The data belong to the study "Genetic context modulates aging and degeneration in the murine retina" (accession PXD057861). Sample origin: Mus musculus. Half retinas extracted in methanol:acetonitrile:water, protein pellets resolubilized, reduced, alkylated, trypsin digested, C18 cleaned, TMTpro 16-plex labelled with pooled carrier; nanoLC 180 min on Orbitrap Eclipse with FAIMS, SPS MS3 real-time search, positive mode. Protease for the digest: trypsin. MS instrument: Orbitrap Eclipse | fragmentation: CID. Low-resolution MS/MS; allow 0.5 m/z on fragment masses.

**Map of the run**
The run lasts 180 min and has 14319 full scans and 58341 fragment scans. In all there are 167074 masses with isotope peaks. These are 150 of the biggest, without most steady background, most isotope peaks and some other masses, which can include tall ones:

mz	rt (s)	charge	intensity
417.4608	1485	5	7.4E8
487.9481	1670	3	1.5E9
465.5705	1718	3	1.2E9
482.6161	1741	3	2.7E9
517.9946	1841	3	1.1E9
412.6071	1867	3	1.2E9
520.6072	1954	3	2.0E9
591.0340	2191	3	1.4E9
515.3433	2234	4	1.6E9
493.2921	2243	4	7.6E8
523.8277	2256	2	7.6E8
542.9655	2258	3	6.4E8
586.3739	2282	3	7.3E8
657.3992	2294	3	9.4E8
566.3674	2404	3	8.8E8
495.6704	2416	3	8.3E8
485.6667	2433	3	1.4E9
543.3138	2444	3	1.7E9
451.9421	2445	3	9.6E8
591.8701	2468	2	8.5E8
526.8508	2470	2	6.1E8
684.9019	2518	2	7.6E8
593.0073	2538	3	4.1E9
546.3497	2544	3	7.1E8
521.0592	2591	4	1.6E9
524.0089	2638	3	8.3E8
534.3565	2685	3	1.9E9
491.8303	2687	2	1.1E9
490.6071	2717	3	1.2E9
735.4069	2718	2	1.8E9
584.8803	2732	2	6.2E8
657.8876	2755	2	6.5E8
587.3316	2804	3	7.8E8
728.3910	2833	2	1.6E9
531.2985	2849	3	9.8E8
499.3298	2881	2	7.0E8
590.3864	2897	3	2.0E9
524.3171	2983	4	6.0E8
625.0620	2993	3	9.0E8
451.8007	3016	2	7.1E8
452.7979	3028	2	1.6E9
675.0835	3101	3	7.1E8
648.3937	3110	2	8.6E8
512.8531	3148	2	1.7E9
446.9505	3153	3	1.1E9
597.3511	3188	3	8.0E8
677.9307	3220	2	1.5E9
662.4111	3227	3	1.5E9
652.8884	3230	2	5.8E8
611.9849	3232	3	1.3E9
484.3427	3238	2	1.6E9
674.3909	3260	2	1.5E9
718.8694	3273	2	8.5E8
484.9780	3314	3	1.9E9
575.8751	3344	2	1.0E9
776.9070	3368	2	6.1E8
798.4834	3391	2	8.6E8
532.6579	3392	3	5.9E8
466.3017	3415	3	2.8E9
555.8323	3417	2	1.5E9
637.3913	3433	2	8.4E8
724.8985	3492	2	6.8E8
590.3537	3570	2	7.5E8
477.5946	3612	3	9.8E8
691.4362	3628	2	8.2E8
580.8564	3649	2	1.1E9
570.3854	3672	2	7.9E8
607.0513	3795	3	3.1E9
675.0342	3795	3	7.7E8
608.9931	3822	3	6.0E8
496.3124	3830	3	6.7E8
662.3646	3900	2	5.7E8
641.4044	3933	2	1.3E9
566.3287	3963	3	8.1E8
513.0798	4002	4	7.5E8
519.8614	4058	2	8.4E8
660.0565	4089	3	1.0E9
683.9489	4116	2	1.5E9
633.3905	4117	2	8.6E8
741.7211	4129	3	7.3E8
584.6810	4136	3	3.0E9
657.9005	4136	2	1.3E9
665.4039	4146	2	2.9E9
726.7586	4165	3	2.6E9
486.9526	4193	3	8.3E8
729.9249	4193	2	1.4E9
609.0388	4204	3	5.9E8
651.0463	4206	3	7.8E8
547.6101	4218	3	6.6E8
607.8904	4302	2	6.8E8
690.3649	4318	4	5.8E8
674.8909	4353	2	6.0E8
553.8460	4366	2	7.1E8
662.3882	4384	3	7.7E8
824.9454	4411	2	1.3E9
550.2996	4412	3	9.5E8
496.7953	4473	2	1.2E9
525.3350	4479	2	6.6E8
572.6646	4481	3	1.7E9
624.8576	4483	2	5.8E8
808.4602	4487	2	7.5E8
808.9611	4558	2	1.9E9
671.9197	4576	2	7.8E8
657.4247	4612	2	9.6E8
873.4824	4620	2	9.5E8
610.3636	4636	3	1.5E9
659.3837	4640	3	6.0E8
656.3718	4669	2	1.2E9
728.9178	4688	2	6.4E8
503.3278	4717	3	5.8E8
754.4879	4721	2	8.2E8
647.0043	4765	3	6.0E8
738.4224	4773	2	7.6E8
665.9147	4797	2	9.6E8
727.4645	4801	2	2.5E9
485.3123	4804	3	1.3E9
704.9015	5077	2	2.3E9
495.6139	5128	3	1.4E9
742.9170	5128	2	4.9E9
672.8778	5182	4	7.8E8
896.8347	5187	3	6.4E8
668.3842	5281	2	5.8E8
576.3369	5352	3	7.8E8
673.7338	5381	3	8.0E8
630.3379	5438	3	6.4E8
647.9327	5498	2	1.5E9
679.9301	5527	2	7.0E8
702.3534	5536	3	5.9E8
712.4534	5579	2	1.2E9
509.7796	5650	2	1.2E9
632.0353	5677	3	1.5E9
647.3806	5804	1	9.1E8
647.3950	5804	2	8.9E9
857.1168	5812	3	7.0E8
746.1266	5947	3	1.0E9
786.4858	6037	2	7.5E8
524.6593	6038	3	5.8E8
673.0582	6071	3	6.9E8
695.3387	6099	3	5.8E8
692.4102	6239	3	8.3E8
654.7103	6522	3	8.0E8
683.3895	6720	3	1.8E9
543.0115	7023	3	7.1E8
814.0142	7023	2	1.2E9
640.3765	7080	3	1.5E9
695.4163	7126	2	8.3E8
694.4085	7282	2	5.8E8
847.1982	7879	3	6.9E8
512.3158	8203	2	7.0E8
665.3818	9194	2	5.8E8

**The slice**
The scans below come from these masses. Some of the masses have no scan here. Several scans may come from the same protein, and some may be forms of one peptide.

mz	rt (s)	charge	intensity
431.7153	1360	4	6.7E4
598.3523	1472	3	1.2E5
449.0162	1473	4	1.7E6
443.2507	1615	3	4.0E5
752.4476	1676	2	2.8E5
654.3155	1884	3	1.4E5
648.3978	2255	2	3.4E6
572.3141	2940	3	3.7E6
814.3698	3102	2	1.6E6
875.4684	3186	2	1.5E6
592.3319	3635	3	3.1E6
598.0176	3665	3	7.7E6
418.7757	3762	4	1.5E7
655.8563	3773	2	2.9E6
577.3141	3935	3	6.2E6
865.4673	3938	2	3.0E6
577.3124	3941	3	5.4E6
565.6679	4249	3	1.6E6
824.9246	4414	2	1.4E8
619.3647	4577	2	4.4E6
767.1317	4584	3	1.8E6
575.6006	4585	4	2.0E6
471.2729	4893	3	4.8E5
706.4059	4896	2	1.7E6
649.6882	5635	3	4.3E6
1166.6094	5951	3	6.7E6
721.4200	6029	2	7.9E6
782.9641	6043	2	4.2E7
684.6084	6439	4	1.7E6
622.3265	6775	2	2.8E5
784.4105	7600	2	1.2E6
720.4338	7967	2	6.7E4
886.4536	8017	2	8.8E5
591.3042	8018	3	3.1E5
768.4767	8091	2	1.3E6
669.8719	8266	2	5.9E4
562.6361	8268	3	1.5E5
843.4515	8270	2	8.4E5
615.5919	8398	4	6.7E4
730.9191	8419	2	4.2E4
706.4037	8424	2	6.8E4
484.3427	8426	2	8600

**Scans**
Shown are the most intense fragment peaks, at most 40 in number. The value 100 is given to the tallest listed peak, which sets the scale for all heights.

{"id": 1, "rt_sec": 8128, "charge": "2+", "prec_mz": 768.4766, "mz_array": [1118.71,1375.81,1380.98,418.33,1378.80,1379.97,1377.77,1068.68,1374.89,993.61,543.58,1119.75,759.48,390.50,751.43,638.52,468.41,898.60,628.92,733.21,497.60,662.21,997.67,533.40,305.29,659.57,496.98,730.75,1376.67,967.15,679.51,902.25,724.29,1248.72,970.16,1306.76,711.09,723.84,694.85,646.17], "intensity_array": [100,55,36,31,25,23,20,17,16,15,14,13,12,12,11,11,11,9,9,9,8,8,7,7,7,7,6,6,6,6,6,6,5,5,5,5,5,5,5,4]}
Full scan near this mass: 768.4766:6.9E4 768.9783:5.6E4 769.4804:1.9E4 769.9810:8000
Plausible peptides:
1. (tmtpro)-YAVLLEALALR (high, 99%)
From: COP9 signalosome complex subunit 7a (Cops7a, Q9CZ04)
Assignments: 468.41 -> b1+, 543.58 -> y5+, 638.52 -> b3+, 751.43 -> b4+, 759.48 -> precursor-H2O++, 898.60 -> y8+, 993.61 -> b6+, 997.67 -> y9+, 1068.68 -> y10+, 1248.72 -> b9+

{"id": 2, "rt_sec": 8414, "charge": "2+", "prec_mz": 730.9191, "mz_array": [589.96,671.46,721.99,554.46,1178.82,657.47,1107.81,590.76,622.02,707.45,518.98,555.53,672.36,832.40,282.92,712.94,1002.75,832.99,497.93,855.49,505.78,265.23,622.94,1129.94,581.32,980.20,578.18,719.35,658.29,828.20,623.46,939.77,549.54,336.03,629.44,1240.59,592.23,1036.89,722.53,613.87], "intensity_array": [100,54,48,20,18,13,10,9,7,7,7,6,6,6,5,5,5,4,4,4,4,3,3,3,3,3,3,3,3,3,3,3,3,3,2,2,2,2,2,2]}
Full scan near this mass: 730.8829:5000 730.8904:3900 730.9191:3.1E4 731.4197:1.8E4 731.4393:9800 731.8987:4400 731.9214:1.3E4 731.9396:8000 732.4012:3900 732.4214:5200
Plausible peptides:
1. (tmtpro)-ISTILFGAAYT (high, 99%)
From: Aminopeptidase B (Rnpep, Q8VCT3)
Assignments: 265.23 -> y2-H2O+, 629.44 -> y6+, 721.99 -> precursor-H2O++, 855.49 -> y8+, 1036.89 -> b7+, 1107.81 -> b8+, 1178.82 -> b9+

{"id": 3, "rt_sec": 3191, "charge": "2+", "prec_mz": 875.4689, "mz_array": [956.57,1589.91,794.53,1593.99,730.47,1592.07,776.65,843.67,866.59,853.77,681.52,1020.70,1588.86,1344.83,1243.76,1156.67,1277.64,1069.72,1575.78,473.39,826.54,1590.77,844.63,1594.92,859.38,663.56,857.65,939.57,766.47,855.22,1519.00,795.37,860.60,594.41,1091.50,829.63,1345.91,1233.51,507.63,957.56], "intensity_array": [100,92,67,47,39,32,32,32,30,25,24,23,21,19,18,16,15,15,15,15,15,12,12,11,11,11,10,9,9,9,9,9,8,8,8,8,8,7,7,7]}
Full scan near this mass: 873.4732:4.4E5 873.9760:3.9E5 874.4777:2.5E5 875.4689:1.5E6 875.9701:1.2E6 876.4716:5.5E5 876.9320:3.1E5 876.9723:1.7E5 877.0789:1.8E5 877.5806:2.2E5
Plausible peptides:
1. (tmtpro)-TTSSIPEAGEGQIR (high, 99%)
From: Iron-sulfur cluster assembly 2 homolog, mitochondrial (Isca2, Q9DCB8)
Assignments: 473.39 -> y4+, 507.63 -> b2+, 594.41 -> b3+, 663.56 -> b4-H2O+, 681.52 -> b4+, 730.47 -> y7+, 766.47 -> a5+, 776.65 -> b5-H2O+, 794.53 -> b5+, 795.37 -> b5+ iso1, 859.38 -> y8+, 866.59 -> precursor-H2O++, 939.57 -> y9-NH3+, 956.57 -> y9+, 957.56 -> y9+ iso1, 1020.70 -> b7+, 1069.72 -> y10+, 1091.50 -> b8+, 1156.67 -> y11+, 1243.76 -> y12+, 1277.64 -> b10+, 1344.83 -> y13+, 1345.91 -> y13+ iso1, 1575.78 -> b13+

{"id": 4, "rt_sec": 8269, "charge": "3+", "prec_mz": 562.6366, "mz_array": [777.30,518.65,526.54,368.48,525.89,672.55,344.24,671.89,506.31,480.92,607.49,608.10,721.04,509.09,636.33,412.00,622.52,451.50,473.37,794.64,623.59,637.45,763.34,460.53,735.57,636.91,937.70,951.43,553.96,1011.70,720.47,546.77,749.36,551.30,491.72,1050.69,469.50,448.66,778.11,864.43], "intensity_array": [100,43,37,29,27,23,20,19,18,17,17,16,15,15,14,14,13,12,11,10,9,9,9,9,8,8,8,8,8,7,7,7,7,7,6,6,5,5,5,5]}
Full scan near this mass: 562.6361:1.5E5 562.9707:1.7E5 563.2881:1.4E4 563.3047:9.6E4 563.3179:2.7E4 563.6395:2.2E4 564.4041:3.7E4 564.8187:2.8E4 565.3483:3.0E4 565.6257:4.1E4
Plausible peptides:
1. (tmtpro)-FVAISDLYEPID (fairly high, 90%)
From: Rab GDP dissociation inhibitor alpha (Gdi1, P50396)
Assignments: 344.24 -> y3+, 368.48 -> b4++, 412.00 -> b5++, 460.53 -> b6-H2O++, 469.50 -> b6++, 473.37 -> y4+, 525.89 -> b7++, 551.30 -> b2+, 607.49 -> b8++, 622.52 -> b3+, 636.33 -> y5+, 671.89 -> b9++, 720.47 -> b10++, 735.57 -> b4+, 749.36 -> y6+, 777.30 -> b11++, 794.64 -> a5+, 864.43 -> y7+, 937.70 -> b6+, 951.43 -> y8+, 1050.69 -> b7+

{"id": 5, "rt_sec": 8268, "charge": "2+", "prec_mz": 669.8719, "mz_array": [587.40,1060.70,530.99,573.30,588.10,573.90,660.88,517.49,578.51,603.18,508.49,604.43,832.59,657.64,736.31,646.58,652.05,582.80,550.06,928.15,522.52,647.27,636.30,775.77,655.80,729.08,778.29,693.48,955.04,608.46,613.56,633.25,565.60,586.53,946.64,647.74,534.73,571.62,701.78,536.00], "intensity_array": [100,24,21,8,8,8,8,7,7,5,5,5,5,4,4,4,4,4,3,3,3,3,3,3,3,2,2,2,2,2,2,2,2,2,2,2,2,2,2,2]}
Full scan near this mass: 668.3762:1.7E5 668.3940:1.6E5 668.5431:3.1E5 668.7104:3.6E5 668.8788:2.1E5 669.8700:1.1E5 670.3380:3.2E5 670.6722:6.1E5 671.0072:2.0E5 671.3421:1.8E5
Plausible peptides:
1. (tmtpro)-LVEWGGGGIF (medium, 80%)
2. none of these (very low, 20%)
From: PHD finger protein 1 (Phf1, Q9Z1B8), if the peptide is right
Assignments: 517.49 -> b2+, 646.58 -> b3+, 693.48 -> y7+, 832.59 -> b4+, 946.64 -> b6+, 1060.70 -> b8+

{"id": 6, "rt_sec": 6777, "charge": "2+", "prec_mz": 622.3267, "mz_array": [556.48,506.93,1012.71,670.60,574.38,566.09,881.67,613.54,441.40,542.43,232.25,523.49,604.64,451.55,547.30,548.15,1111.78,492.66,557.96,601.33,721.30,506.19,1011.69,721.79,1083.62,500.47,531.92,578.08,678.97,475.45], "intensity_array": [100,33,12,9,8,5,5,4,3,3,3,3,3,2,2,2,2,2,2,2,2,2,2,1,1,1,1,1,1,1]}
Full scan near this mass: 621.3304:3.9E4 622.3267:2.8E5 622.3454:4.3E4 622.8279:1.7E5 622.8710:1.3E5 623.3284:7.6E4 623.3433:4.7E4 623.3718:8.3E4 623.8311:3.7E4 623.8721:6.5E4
Plausible peptides:
1. (tmtpro)-AFFPNMVN (high, 99%)
From: Protein-arginine deiminase type-2 (Padi2, Q08642) (or a close relative)
Assignments: 232.25 -> y2+, 523.49 -> b2+, 574.38 -> y5+, 613.54 -> precursor-H2O++, 670.60 -> b3+, 881.67 -> b5+, 1012.71 -> b6+, 1111.78 -> b7+

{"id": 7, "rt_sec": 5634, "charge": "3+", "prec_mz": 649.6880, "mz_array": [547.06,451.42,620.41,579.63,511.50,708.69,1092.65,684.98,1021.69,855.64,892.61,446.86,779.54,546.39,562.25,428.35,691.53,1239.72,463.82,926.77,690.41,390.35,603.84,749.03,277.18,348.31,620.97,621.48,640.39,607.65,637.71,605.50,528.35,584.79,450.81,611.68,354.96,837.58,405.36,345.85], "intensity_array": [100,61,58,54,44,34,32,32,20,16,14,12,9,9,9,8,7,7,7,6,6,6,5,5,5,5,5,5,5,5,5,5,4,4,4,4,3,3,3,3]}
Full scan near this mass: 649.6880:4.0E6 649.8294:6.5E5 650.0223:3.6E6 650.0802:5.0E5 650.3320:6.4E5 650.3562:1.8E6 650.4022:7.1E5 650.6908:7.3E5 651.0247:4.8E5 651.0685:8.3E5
Plausible peptides:
1. (tmtpro)-TNQMLEAFEQK(tmtpro) (high, 99%)
From: N-acetylneuraminate lyase (Npl, Q9DCJ9)
Assignments: 354.96 -> y3++, 428.35 -> y4++, 446.86 -> b5++, 451.42 -> y1+, 463.82 -> y5++, 511.50 -> b6++, 528.35 -> y6++, 547.06 -> b7++, 579.63 -> y2+, 611.68 -> b8-H2O++, 620.41 -> b8++ or a3+, 684.98 -> b9++, 691.53 -> y3-NH3+, 708.69 -> y3+, 749.03 -> b10++, 779.54 -> b4+, 837.58 -> y4-H2O+, 855.64 -> y4+, 892.61 -> b5+, 926.77 -> y5+, 1021.69 -> b6+, 1092.65 -> b7+, 1239.72 -> b8+

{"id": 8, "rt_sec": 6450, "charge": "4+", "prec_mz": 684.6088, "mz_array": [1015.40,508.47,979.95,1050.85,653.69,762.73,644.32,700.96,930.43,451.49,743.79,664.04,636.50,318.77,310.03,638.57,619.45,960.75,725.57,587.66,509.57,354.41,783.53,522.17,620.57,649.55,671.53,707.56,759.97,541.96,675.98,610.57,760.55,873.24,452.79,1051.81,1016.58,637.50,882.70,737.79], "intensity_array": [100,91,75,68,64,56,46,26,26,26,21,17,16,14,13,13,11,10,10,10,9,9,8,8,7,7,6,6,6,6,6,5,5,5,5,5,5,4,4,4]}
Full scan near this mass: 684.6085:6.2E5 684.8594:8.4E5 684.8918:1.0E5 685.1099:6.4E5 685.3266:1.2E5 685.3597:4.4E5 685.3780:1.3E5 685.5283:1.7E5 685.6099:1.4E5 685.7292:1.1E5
Plausible peptides:
1. (tmtpro)-SDIYVC(cam)MISYAHNVAAQGK(tmtpro) (fairly high, 90%)
2. (tmtpro)-SDIYVC(cam)M(ox)ISFAHNVAAQGK(tmtpro) (very low, 5%)
More than one peptide fits the precursor and some of the fragments.
From: Rab GDP dissociation inhibitor alpha (Gdi1, P50396)
Assignments (best match): 318.77 -> y3++, 354.41 -> y4++, 451.49 -> y1+, 508.47 -> y2+, 509.57 -> y2+ iso1, 619.45 -> y3-NH3+, 636.50 -> y3+, 637.50 -> y3+ iso1, 707.56 -> y4+, 725.57 -> y11++, 759.97 -> b10-H2O++, 783.53 -> b4+, 873.24 -> b12++, 882.70 -> b5+, 930.43 -> b13++, 979.95 -> b14++, 1015.40 -> b15++, 1050.85 -> b16++

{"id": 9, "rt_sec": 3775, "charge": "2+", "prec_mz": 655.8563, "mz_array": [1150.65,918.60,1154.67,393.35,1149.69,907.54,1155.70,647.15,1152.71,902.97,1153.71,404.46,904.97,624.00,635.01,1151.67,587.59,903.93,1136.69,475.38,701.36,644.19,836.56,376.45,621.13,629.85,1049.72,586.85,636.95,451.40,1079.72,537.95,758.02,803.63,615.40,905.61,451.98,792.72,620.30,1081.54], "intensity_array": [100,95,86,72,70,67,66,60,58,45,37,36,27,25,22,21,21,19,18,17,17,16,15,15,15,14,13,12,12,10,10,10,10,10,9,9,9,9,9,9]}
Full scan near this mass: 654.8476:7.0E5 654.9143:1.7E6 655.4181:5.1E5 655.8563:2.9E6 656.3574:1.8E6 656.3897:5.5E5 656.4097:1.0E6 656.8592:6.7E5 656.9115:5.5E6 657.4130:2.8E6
Plausible peptides:
1. (tmtpro)-VASLQDMSR (high, 99%)
From: Nesprin-1 (Syne1, Q6ZWR6)
Assignments: 376.45 -> a1+, 393.35 -> y3+, 404.46 -> b1+, 475.38 -> b2+, 647.15 -> precursor-H2O++, 803.63 -> b5+, 836.56 -> y7+, 907.54 -> y8+, 918.60 -> b6+, 1049.72 -> b7+, 1136.69 -> b8+

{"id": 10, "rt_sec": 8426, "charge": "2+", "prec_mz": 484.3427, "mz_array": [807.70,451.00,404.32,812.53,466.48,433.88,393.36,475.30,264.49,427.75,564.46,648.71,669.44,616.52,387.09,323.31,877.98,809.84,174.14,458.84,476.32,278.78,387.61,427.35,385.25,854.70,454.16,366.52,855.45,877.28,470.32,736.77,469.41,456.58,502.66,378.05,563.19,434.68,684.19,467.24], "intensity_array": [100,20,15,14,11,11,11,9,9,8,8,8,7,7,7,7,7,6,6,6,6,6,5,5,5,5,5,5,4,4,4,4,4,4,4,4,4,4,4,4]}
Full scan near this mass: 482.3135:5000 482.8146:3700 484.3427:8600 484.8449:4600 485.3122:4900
Plausible peptides: none found

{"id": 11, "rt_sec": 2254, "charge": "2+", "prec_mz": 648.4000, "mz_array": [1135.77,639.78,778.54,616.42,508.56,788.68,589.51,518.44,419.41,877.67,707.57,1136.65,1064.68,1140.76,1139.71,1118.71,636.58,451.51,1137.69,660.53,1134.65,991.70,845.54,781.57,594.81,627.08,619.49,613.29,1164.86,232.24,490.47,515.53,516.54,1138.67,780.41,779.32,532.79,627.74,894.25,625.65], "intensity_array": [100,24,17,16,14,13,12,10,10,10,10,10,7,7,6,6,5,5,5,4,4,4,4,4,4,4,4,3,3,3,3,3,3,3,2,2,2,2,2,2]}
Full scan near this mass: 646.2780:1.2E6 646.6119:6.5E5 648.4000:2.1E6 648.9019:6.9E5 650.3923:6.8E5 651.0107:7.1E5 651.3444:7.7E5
Against scan 8, this peptide measures about 1439.62 Da lighter. Recurring here: that scan's y1+, y2+, y3+ and y4+.
Plausible peptides:
1. (tmtpro)-NVAAQGK(tmtpro) (high, 99%)
From: Rab GDP dissociation inhibitor alpha (Gdi1, P50396) (or a close relative)
Assignments: 419.41 -> b1+, 451.51 -> y1+, 508.56 -> y2+, 518.44 -> b2+, 589.51 -> b3+, 619.49 -> y3-NH3+, 636.58 -> y3+, 639.78 -> precursor-H2O++, 660.53 -> b4+, 707.57 -> y4+, 778.54 -> y5+, 788.68 -> b5+, 845.54 -> b6+, 877.67 -> y6+

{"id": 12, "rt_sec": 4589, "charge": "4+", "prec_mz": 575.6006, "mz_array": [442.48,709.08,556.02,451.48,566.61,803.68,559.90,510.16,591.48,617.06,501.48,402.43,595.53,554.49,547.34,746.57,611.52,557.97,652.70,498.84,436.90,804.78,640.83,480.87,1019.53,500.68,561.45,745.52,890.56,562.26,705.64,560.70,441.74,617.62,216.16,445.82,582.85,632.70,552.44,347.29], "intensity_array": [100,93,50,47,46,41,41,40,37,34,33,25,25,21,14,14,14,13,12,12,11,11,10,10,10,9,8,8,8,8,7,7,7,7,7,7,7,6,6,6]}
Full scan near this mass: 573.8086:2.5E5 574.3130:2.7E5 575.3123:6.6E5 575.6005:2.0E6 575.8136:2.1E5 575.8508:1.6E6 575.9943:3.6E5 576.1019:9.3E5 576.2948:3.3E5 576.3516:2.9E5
Plausible peptides:
1. (tmtpro)-QQIESEVANLK(tmtpro)K(tmtpro) (high, 99%)
From: COP9 signalosome complex subunit 7a (Cops7a, Q9CZ04)
Assignments: 402.43 -> b4++, 442.48 -> y2++, 451.48 -> y1+, 498.84 -> y3++, 501.48 -> b6-H2O++, 510.16 -> b6++, 556.02 -> y4++, 559.90 -> b7++, 561.45 -> b2+, 591.48 -> y5++, 595.53 -> b8++, 640.83 -> y6++, 652.70 -> b9++, 705.64 -> y7++, 709.08 -> b10++, 803.68 -> b4+, 804.78 -> b4+ iso1, 890.56 -> b5+, 1019.53 -> b6+

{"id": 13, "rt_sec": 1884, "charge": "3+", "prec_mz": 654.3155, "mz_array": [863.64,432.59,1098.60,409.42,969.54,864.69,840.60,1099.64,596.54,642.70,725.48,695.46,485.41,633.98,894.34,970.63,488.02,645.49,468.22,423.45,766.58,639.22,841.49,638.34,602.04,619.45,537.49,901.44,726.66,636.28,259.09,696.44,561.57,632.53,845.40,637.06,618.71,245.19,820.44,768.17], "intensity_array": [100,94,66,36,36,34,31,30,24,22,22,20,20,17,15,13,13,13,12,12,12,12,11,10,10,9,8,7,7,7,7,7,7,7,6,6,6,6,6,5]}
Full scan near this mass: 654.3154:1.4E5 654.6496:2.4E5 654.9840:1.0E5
Plausible peptides:
1. (tmtpro)-YQEDEEPAGTQPHR (high, 99%)
From: Zinc finger CCCH domain-containing protein 6 (Zc3h6, Q8BYK8)
Assignments: 409.42 -> y3+, 423.45 -> y8-H2O++, 432.59 -> y8++, 468.22 -> b1+, 485.41 -> b5++, 488.02 -> y9-H2O++, 537.49 -> y4+, 561.57 -> y10++, 596.54 -> b2+, 618.71 -> y11++, 633.98 -> b8++, 638.34 -> y5+, 695.46 -> y6+, 696.44 -> y6+ iso1, 725.48 -> b3+, 726.66 -> b3+ iso1, 766.58 -> y7+, 768.17 -> b11-H2O++, 840.60 -> b4+, 841.49 -> b4+ iso1, 863.64 -> y8+, 864.69 -> y8+ iso1, 894.34 -> b13++, 969.54 -> b5+, 970.63 -> b5+ iso1, 1098.60 -> b6+, 1099.64 -> b6+ iso1

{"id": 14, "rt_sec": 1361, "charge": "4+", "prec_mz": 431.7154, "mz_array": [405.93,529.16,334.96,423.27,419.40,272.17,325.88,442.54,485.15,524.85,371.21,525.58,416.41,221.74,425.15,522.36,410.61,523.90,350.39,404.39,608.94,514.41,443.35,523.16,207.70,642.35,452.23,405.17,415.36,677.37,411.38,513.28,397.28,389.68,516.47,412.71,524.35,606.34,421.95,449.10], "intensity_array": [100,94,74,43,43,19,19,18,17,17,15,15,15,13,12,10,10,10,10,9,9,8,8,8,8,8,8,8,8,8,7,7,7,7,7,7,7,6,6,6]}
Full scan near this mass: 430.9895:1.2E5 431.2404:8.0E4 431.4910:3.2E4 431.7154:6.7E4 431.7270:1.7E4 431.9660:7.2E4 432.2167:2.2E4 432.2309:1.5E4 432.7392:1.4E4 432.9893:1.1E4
Plausible peptides:
1. (tmtpro)-HAYHQDC(cam)HVPR (high, 98%)
From: PHD finger protein 1 (Phf1, Q9Z1B8)
Assignments: 221.74 -> b1++, 272.17 -> y2+, 334.96 -> y5++, 350.39 -> y8+++, 371.21 -> y3+, 485.15 -> b9+++ or a2+, 513.28 -> b2+, 524.85 -> y8++, 529.16 -> b6++, 606.34 -> y9++, 608.94 -> b7++, 677.37 -> b8++

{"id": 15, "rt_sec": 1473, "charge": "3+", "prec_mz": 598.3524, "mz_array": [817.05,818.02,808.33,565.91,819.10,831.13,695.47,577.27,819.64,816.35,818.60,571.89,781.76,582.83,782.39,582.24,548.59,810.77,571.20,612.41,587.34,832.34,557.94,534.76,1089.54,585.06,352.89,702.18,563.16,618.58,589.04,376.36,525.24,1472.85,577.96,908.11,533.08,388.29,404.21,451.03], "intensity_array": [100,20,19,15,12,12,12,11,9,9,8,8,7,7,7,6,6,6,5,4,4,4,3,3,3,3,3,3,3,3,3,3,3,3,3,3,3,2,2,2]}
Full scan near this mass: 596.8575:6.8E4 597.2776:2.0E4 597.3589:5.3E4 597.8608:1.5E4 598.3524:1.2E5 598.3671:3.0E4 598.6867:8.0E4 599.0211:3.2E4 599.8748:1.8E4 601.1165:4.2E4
Plausible peptides:
1. (tmtpro)-VHANPHERPK(tmtpro) (fairly high, 90%)
From: Apoptotic chromatin condensation inducer in the nucleus (Acin1, Q9JIX8)
Assignments: 352.89 -> y3++, 376.36 -> a1+, 404.21 -> b1+, 548.59 -> y2+, 612.41 -> b3+, 695.47 -> y9++, 816.35 -> y4-NH3+, 1089.54 -> b7+

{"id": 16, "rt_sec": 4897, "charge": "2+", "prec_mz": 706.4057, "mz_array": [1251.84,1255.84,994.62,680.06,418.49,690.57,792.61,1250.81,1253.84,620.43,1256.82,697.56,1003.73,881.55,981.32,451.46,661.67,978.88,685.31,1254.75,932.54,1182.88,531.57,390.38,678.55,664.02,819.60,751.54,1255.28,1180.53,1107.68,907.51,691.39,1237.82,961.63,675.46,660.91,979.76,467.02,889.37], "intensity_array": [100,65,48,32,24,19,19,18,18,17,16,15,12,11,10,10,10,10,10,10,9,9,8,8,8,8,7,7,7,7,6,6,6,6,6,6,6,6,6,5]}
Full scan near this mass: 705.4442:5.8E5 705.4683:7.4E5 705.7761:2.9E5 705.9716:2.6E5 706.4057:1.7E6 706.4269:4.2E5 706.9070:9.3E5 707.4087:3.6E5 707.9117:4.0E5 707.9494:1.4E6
Plausible peptides:
1. (tmtpro)-IIC(cam)QIAYAR (high, 99%)
From: Large ribosomal subunit protein uL18 (Rpl5, P47962)
Assignments: 390.38 -> a1+, 418.49 -> b1+, 531.57 -> b2+, 697.56 -> precursor-H2O++, 819.60 -> b4+, 881.55 -> y7+, 932.54 -> b5+, 994.62 -> y8+, 1003.73 -> b6+, 1237.82 -> b8+

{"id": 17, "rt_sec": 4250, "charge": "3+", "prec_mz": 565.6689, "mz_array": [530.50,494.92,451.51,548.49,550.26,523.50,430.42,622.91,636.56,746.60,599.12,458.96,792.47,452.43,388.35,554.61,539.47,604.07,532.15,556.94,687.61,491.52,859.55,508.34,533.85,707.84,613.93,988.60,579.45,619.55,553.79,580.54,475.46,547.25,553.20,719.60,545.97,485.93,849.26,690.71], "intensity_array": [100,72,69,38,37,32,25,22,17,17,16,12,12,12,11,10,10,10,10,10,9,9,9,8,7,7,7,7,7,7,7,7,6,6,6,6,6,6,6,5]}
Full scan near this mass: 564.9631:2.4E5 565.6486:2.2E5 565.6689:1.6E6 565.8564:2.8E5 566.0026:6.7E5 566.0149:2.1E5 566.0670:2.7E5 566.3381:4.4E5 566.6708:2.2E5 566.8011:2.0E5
Plausible peptides:
1. (tmtpro)-LEAQIEAANK(tmtpro) (high, 99%)
From: Myosin-10 (Myh10, Q61879)
Assignments: 430.42 -> b5++, 451.51 -> y1+, 452.43 -> y1+ iso1, 475.46 -> y6++, 485.93 -> b6-H2O++, 494.92 -> b6++, 530.50 -> b7++, 539.47 -> y7++, 548.49 -> y2-NH3+, 556.94 -> b8-H2O++, 613.93 -> b9-H2O++, 619.55 -> y3-NH3+, 622.91 -> b9++, 636.56 -> y3+, 746.60 -> b4+, 859.55 -> b5+, 988.60 -> b6+

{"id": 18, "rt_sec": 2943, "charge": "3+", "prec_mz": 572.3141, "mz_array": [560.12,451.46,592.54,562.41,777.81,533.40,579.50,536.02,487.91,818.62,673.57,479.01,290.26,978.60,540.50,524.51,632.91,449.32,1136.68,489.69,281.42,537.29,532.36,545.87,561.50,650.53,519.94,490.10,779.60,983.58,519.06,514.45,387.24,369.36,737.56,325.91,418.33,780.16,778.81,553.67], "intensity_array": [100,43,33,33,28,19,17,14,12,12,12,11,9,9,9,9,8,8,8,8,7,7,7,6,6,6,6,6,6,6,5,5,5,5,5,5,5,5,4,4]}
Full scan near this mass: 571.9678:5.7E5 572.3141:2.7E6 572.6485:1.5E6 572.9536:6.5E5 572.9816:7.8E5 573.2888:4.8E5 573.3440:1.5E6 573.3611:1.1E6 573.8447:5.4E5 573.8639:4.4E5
Plausible peptides:
1. (tmtpro)-SSLPEC(cam)SAQK(tmtpro) (high, 99%)
From: a variant or close relative of Apoptotic chromatin condensation inducer in the nucleus (Acin1, Q9JIX8)
Assignments: 290.26 -> y2++, 325.91 -> y3++, 369.36 -> y4++, 449.32 -> y5++, 451.46 -> y1+, 490.10 -> b6++, 524.51 -> b7-H2O++, 533.40 -> b7++, 560.12 -> b8-H2O++, 561.50 -> y2-H2O+, 562.41 -> y7++, 579.50 -> y2+, 592.54 -> b3+, 632.91 -> b9++, 650.53 -> y3+, 737.56 -> y4+, 818.62 -> b5+, 978.60 -> b6+, 1136.68 -> b8+

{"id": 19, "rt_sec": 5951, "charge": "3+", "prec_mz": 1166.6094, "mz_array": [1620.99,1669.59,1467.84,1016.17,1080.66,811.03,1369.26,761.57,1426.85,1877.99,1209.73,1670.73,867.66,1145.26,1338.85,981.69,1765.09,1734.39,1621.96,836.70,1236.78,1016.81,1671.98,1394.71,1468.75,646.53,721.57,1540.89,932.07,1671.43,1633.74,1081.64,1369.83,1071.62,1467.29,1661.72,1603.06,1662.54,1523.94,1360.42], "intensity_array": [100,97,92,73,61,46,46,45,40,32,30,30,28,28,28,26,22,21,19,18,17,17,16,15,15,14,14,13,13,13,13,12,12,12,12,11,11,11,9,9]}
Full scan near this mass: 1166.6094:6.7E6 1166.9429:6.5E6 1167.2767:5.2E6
Plausible peptides:
1. (tmtpro)-LIDDYGVEEEPAELPEGTSLTVDNK(tmtpro)R (high, 99%)
From: Transcriptional activator protein Pur-alpha (Pura, P42669)
Assignments: 646.53 -> b3+, 721.57 -> y3+, 761.57 -> b4+, 811.03 -> y12++, 836.70 -> y4+, 867.66 -> y13++, 932.07 -> y14++, 981.69 -> b6+, 1016.17 -> y16++, 1080.66 -> b7+ or y17++, 1145.26 -> y18++, 1209.73 -> b8+ or y19++, 1236.78 -> y8+, 1338.85 -> b9+, 1360.42 -> y22-H2O++, 1369.26 -> y22++, 1394.71 -> y10+, 1426.85 -> y23++, 1467.84 -> b10+, 1468.75 -> b10+ iso1, 1523.94 -> y11+, 1540.89 -> y25++, 1603.06 -> y12-H2O+, 1620.99 -> y12+, 1621.96 -> y12+ iso1, 1765.09 -> b13+, 1877.99 -> b14+

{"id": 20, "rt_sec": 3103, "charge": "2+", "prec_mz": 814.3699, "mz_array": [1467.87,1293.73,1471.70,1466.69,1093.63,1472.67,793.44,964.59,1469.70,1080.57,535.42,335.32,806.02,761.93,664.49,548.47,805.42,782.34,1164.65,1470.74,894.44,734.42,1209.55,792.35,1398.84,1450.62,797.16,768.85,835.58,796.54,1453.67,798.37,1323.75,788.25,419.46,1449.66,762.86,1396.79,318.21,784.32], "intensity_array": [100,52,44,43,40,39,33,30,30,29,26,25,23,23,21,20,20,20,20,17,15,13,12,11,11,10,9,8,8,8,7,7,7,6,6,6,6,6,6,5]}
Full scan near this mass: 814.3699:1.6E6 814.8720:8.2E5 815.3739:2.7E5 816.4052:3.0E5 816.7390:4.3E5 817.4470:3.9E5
Plausible peptides:
1. (tmtpro)-NEWTEEAEC(cam)R (high, 99%)
From: Interphotoreceptor matrix proteoglycan 1 (Impg1, Q8R1W8)
Assignments: 318.21 -> y2-NH3+, 335.32 -> y2+, 419.46 -> b1+, 535.42 -> y4+, 548.47 -> b2+, 664.49 -> y5+, 734.42 -> b3+, 793.44 -> y6+, 805.42 -> precursor-H2O++, 835.58 -> b4+, 894.44 -> y7+, 964.59 -> b5+, 1080.57 -> y8+, 1093.63 -> b6+, 1164.65 -> b7+, 1209.55 -> y9+, 1293.73 -> b8+, 1453.67 -> b9+

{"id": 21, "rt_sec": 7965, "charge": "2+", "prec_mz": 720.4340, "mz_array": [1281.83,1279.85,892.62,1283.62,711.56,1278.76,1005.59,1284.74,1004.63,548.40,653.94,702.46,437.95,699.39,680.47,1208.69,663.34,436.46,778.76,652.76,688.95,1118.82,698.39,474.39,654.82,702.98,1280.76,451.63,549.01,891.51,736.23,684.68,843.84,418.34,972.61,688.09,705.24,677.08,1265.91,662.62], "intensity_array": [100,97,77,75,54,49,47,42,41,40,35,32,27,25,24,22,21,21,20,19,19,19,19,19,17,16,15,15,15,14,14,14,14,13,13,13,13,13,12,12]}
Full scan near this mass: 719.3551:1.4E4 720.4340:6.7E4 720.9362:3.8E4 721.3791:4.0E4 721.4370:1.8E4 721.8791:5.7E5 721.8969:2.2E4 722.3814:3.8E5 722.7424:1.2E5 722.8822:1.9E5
Plausible peptides:
1. (tmtpro)-MILTEILFR (high, 99%)
From: Nesprin-1 (Syne1, Q6ZWR6)
Assignments: 418.34 -> y3-NH3+, 436.46 -> b1+, 548.40 -> y4+, 662.62 -> b3+, 711.56 -> precursor-H2O++, 778.76 -> y6+, 891.51 -> y7+, 892.62 -> b5+, 1004.63 -> y8+, 1005.59 -> b6+, 1118.82 -> b7+, 1265.91 -> b8+

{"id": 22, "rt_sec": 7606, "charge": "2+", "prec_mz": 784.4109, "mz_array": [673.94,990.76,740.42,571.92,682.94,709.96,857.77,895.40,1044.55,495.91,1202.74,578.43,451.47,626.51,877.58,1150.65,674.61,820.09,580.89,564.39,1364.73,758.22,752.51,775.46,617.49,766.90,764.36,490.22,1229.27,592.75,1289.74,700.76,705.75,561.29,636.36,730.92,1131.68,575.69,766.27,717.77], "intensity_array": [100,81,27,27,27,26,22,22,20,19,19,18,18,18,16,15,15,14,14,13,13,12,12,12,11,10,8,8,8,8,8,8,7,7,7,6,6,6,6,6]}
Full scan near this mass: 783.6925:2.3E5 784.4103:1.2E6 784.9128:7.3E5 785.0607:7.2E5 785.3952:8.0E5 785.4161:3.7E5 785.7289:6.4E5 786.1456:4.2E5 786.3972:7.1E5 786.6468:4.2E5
Plausible peptides:
1. (tmtpro)-C(cam)LGELIC(cam)TLNA (high, 99%)
From: Triosephosphate isomerase (Tpi1, P17751)
Assignments: 561.29 -> y5-NH3+, 578.43 -> b2+ or y5+, 617.49 -> b3-H2O+, 764.36 -> b4+, 775.46 -> precursor-H2O++, 877.58 -> b5+, 990.76 -> y9+ or b6+, 1150.65 -> b7+, 1364.73 -> b9+

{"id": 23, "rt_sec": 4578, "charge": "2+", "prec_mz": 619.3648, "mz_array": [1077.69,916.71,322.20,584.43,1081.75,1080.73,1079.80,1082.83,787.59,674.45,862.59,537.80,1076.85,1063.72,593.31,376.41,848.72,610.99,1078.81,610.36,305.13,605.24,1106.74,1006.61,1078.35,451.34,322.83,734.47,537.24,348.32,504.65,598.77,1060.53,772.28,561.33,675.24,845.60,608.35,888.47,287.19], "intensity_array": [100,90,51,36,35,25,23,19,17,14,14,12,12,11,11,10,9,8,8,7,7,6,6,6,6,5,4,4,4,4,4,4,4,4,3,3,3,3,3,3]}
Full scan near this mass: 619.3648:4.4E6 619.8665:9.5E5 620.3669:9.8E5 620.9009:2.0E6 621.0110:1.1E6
Plausible peptides:
1. (tmtpro)-AQGLIEFR (high, 99%)
From: Transcriptional regulator protein Pur-beta (Purb, O35295) (or a close relative)
Assignments: 305.13 -> y2-NH3+, 322.20 -> y2+, 348.32 -> a1+, 376.41 -> b1+, 451.34 -> y3+, 504.65 -> b2+, 561.33 -> b3+, 610.36 -> precursor-H2O++, 674.45 -> b4+, 734.47 -> y6+, 787.59 -> b5+, 845.60 -> y7-NH3+, 862.59 -> y7+, 916.71 -> b6+, 1063.72 -> b7+

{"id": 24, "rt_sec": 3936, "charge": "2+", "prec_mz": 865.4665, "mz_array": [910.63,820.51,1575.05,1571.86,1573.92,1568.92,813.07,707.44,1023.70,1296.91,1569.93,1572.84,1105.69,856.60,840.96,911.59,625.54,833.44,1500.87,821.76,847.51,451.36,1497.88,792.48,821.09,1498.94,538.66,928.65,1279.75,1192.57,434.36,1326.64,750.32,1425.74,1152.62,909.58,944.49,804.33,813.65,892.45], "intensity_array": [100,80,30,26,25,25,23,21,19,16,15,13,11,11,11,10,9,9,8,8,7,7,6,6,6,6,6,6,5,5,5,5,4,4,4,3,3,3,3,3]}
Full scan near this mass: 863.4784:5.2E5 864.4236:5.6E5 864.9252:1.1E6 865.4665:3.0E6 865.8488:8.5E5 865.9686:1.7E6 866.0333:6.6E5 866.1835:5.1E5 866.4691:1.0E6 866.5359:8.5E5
Plausible peptides:
1. (tmtpro)-EGSELPGMSSK(tmtpro) (high, 99%)
From: Interphotoreceptor matrix proteoglycan 1 (Impg1, Q8R1W8)
Assignments: 451.36 -> y1+, 625.54 -> y3+, 707.44 -> b4+, 792.48 -> a5+, 813.65 -> y5+, 820.51 -> b5+, 856.60 -> precursor-H2O++, 892.45 -> y6-H2O+, 910.63 -> y6+, 911.59 -> y6+ iso1, 1023.70 -> y7+, 1105.69 -> b8+, 1152.62 -> y8+, 1192.57 -> b9+, 1296.91 -> y10+

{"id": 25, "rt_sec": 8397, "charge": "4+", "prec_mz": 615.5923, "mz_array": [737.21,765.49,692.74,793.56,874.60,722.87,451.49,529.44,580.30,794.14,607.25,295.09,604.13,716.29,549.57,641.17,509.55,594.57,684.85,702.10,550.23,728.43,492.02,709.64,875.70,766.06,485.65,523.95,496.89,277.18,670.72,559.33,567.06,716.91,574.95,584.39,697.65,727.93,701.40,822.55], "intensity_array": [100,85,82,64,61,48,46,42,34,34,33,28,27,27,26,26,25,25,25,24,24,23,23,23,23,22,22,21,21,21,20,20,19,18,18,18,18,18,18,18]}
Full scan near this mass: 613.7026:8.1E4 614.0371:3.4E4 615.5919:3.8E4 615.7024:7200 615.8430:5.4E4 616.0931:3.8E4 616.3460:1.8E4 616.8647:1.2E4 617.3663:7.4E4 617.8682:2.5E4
Plausible peptides:
1. (tmtpro)-GPGLGSTQGQTIALPAQGLIEF (low, 60%)
2. none of these (low, 40%)
From: Transcriptional activator protein Pur-alpha (Pura, P42669), if the peptide is right
Assignments: 277.18 -> y2-H2O+, 295.09 -> y2+, 692.74 -> b12-H2O++, 701.40 -> b12++, 727.93 -> b13-H2O++, 737.21 -> b13++, 793.56 -> b14++, 874.60 -> y8+ or b7+

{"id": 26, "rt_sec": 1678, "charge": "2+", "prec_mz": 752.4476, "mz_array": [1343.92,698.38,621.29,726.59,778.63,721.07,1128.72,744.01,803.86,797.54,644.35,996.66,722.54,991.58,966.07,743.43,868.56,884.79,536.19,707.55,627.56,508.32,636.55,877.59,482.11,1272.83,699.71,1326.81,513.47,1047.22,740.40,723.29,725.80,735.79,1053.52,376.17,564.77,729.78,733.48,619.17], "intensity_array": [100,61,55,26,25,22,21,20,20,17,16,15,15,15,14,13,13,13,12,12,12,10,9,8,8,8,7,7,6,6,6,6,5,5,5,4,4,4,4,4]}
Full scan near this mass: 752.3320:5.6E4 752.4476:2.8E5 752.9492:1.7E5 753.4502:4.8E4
Against scan 11, this peptide measures about 208.10 Da heavier. The peaks in common include scan 11's y2+, y3+, y4+, y5+ and y6+. Shifted by that mass: that scan's b1+ to 627.56 (b3+ here), b2+ to 726.59 (b4+ here), b3+ to 797.54 (b5+ here), b4+ to 868.56 (b6+ here), b5+ to 996.66 (b7+ here).
Plausible peptides:
1. (tmtpro)-AHNVAAQGK(tmtpro) (high, 99%)
From: Rab GDP dissociation inhibitor alpha (Gdi1, P50396) (or a close relative)
Assignments: 376.17 -> b1+, 508.32 -> y2+, 513.47 -> b2+, 564.77 -> y8++, 627.56 -> b3+, 636.55 -> y3+, 707.55 -> y4+, 726.59 -> b4+, 743.43 -> precursor-H2O++, 778.63 -> y5+, 797.54 -> b5+, 868.56 -> b6+, 877.59 -> y6+, 991.58 -> y7+, 996.66 -> b7+, 1053.52 -> b8+, 1128.72 -> y8+

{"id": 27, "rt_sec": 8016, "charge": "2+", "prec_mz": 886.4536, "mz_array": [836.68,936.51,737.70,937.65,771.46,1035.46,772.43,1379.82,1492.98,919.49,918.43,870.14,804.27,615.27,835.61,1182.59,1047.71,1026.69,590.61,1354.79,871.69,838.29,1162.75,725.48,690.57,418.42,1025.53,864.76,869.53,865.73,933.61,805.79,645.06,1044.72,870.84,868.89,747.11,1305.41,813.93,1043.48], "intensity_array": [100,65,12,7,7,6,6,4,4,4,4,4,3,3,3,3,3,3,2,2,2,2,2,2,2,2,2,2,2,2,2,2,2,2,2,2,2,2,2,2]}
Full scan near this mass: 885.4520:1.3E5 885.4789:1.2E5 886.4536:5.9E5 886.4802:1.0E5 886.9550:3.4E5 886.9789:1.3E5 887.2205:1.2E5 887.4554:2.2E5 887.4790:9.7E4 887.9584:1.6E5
Plausible peptides:
1. (tmtpro)-ITAFVPNDGC(cam)LNF (high, 99%)
From: Small ribosomal subunit protein uS12 (Rps23, P62267)
Assignments: 590.61 -> b3+, 725.48 -> y6+, 737.70 -> b4+, 836.68 -> b5+, 918.43 -> y8-H2O+, 919.49 -> y8-NH3+, 936.51 -> y8+, 937.65 -> y8+ iso1, 1035.46 -> y9+, 1047.71 -> b7+, 1162.75 -> b8+, 1182.59 -> y10+, 1354.79 -> y12+, 1379.82 -> b10+, 1492.98 -> b11+

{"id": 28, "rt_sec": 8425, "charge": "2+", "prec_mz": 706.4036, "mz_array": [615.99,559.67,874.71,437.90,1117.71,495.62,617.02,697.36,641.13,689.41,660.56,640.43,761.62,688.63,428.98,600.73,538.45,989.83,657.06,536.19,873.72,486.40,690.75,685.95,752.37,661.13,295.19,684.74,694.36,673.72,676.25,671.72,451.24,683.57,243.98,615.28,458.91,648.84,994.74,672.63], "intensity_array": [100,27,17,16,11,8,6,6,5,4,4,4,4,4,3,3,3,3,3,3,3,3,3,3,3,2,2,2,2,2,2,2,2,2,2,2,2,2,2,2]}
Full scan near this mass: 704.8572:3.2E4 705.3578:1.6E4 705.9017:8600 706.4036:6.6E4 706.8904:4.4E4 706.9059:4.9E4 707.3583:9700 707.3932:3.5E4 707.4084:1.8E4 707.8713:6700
Plausible peptides:
1. (tmtpro)-LLETIDQLY (fairly high, 85%)
2. none of these (very low, 15%)
From: Alpha-actinin-1 (Actn1, Q7TPR4)
Assignments: 295.19 -> y2+, 538.45 -> y4+, 660.56 -> b3+, 752.37 -> y6+, 761.62 -> b4+, 874.71 -> b5+, 989.83 -> b6+, 1117.71 -> b7+

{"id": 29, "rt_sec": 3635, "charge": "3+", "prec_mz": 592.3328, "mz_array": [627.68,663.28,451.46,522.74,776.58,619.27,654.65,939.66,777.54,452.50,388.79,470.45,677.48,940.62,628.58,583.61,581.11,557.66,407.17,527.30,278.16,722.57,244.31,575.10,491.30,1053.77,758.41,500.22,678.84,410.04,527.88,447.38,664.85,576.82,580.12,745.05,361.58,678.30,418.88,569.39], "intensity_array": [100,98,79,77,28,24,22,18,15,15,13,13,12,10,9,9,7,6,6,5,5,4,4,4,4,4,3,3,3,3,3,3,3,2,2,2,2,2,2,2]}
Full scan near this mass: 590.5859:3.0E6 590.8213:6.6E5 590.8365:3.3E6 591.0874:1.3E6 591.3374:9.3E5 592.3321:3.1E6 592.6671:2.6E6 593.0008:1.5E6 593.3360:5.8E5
Plausible peptides:
1. (tmtpro)-AATEVYNEAAK(tmtpro) (high, 99%)
From: BBSome complex member BBS4 (Bbs4, Q8C1Z7)
Assignments: 388.79 -> b5++, 410.04 -> y5-H2O++, 418.88 -> y5++, 447.38 -> b2+, 451.46 -> y1+, 452.50 -> y1+ iso1, 470.45 -> b6++, 527.30 -> b7++, 627.68 -> b9++, 663.28 -> b10++, 677.48 -> b4+, 678.30 -> b4+ iso1, 722.57 -> y4+, 776.58 -> b5+, 777.54 -> b5+ iso1, 939.66 -> b6+, 940.62 -> b6+ iso1, 1053.77 -> b7+

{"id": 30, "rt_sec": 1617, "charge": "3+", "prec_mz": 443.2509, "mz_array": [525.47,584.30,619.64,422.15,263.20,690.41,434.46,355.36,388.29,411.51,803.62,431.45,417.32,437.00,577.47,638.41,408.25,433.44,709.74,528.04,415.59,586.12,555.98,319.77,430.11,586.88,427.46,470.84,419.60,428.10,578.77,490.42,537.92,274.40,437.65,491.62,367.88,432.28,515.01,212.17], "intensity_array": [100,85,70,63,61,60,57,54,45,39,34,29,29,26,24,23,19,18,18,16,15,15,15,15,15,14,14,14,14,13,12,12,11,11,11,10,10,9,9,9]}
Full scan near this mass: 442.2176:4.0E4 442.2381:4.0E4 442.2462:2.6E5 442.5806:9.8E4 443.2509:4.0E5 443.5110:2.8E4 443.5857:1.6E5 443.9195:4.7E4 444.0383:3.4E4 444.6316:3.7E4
Plausible peptides:
1. (tmtpro)-QGEALHNVR (high, 99%)
From: Anoctamin-8 (Ano8, Q6PB70)
Assignments: 263.20 -> y4++, 274.40 -> y2+, 319.77 -> y5++, 355.36 -> y6++, 388.29 -> y3+, 433.44 -> b1+, 437.65 -> precursor-H2O+++, 470.84 -> b6++, 490.42 -> b2+, 525.47 -> y4+, 528.04 -> b7++, 577.47 -> b8++, 619.64 -> b3+, 638.41 -> y5+, 690.41 -> b4+, 709.74 -> y6+, 803.62 -> b5+

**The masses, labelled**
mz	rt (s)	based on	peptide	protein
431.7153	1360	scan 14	(tmtpro)-HAYHQDC(cam)HVPR	Phf1
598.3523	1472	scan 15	(tmtpro)-VHANPHERPK(tmtpro)	Acin1
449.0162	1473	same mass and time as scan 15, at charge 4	(tmtpro)-VHANPHERPK(tmtpro)	Acin1
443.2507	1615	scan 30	(tmtpro)-QGEALHNVR	Ano8
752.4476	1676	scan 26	(tmtpro)-AHNVAAQGK(tmtpro)	Gdi1 (or a close relative)
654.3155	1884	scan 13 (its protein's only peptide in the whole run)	(tmtpro)-YQEDEEPAGTQPHR	Zc3h6 (rests on one peptide)
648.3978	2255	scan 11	(tmtpro)-NVAAQGK(tmtpro)	Gdi1 (or a close relative)
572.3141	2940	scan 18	(tmtpro)-SSLPEC(cam)SAQK(tmtpro)	a variant or close relative of Acin1
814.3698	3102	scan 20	(tmtpro)-NEWTEEAEC(cam)R	Impg1
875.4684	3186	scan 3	(tmtpro)-TTSSIPEAGEGQIR	Isca2
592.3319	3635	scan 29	(tmtpro)-AATEVYNEAAK(tmtpro)	Bbs4
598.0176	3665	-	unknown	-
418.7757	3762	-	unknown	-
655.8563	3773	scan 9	(tmtpro)-VASLQDMSR	Syne1
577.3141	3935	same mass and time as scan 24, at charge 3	(tmtpro)-EGSELPGMSSK(tmtpro)	Impg1
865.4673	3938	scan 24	(tmtpro)-EGSELPGMSSK(tmtpro)	Impg1
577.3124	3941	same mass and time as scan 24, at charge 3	(tmtpro)-EGSELPGMSSK(tmtpro)	Impg1
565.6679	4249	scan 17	(tmtpro)-LEAQIEAANK(tmtpro)	Myh10
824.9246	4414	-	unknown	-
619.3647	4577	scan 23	(tmtpro)-AQGLIEFR	Purb (or a close relative)
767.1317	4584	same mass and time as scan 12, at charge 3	(tmtpro)-QQIESEVANLK(tmtpro)K(tmtpro)	Cops7a
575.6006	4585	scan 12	(tmtpro)-QQIESEVANLK(tmtpro)K(tmtpro)	Cops7a
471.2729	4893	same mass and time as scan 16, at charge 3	(tmtpro)-IIC(cam)QIAYAR	Rpl5
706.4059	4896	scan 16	(tmtpro)-IIC(cam)QIAYAR	Rpl5
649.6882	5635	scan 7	(tmtpro)-TNQMLEAFEQK(tmtpro)	Npl
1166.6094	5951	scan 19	(tmtpro)-LIDDYGVEEEPAELPEGTSLTVDNK(tmtpro)R	Pura
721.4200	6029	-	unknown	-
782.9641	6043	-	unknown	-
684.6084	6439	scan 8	(tmtpro)-SDIYVC(cam)MISYAHNVAAQGK(tmtpro)	Gdi1
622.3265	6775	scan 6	(tmtpro)-AFFPNMVN	Padi2 (or a close relative)
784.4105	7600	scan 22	(tmtpro)-C(cam)LGELIC(cam)TLNA	Tpi1
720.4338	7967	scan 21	(tmtpro)-MILTEILFR	Syne1
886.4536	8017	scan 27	(tmtpro)-ITAFVPNDGC(cam)LNF	Rps23
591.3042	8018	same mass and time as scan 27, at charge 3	(tmtpro)-ITAFVPNDGC(cam)LNF	Rps23
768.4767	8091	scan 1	(tmtpro)-YAVLLEALALR	Cops7a
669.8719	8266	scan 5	(tmtpro)-LVEWGGGGIF (uncertain)	Phf1, if the peptide is right
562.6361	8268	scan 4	(tmtpro)-FVAISDLYEPID	Gdi1
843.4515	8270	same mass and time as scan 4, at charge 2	(tmtpro)-FVAISDLYEPID	Gdi1
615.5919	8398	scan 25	(tmtpro)-GPGLGSTQGQTIALPAQGLIEF (uncertain)	Pura, if the peptide is right
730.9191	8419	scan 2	(tmtpro)-ISTILFGAAYT	Rnpep
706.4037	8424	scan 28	(tmtpro)-LLETIDQLY	Actn1
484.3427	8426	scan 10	unknown	-

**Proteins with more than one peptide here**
- Scans 1 and 12: 2 peptides of COP9 signalosome complex subunit 7a (Cops7a, Q9CZ04). These scans cover residues 113-123 and 207-218 of its 275 residues.
- Scans 4, 8, 11 and 26: 4 peptides of Rab GDP dissociation inhibitor alpha (Gdi1, P50396). These scans cover residues 330-348 and 380-391 of its 447 residues. 2 of the peptides could also come from a close relative.
- Scans 9 and 21: 2 peptides of Nesprin-1 (Syne1, Q6ZWR6). These scans cover residues 6644-6652 and 8611-8619 of its 8799 residues.
- Scans 15 and 18: 2 peptides of Apoptotic chromatin condensation inducer in the nucleus (Acin1, Q9JIX8) or of its close relatives.
- Scans 20 and 24: 2 peptides of Interphotoreceptor matrix proteoglycan 1 (Impg1, Q8R1W8). These scans cover residues 425-435 and 706-715 of its 798 residues.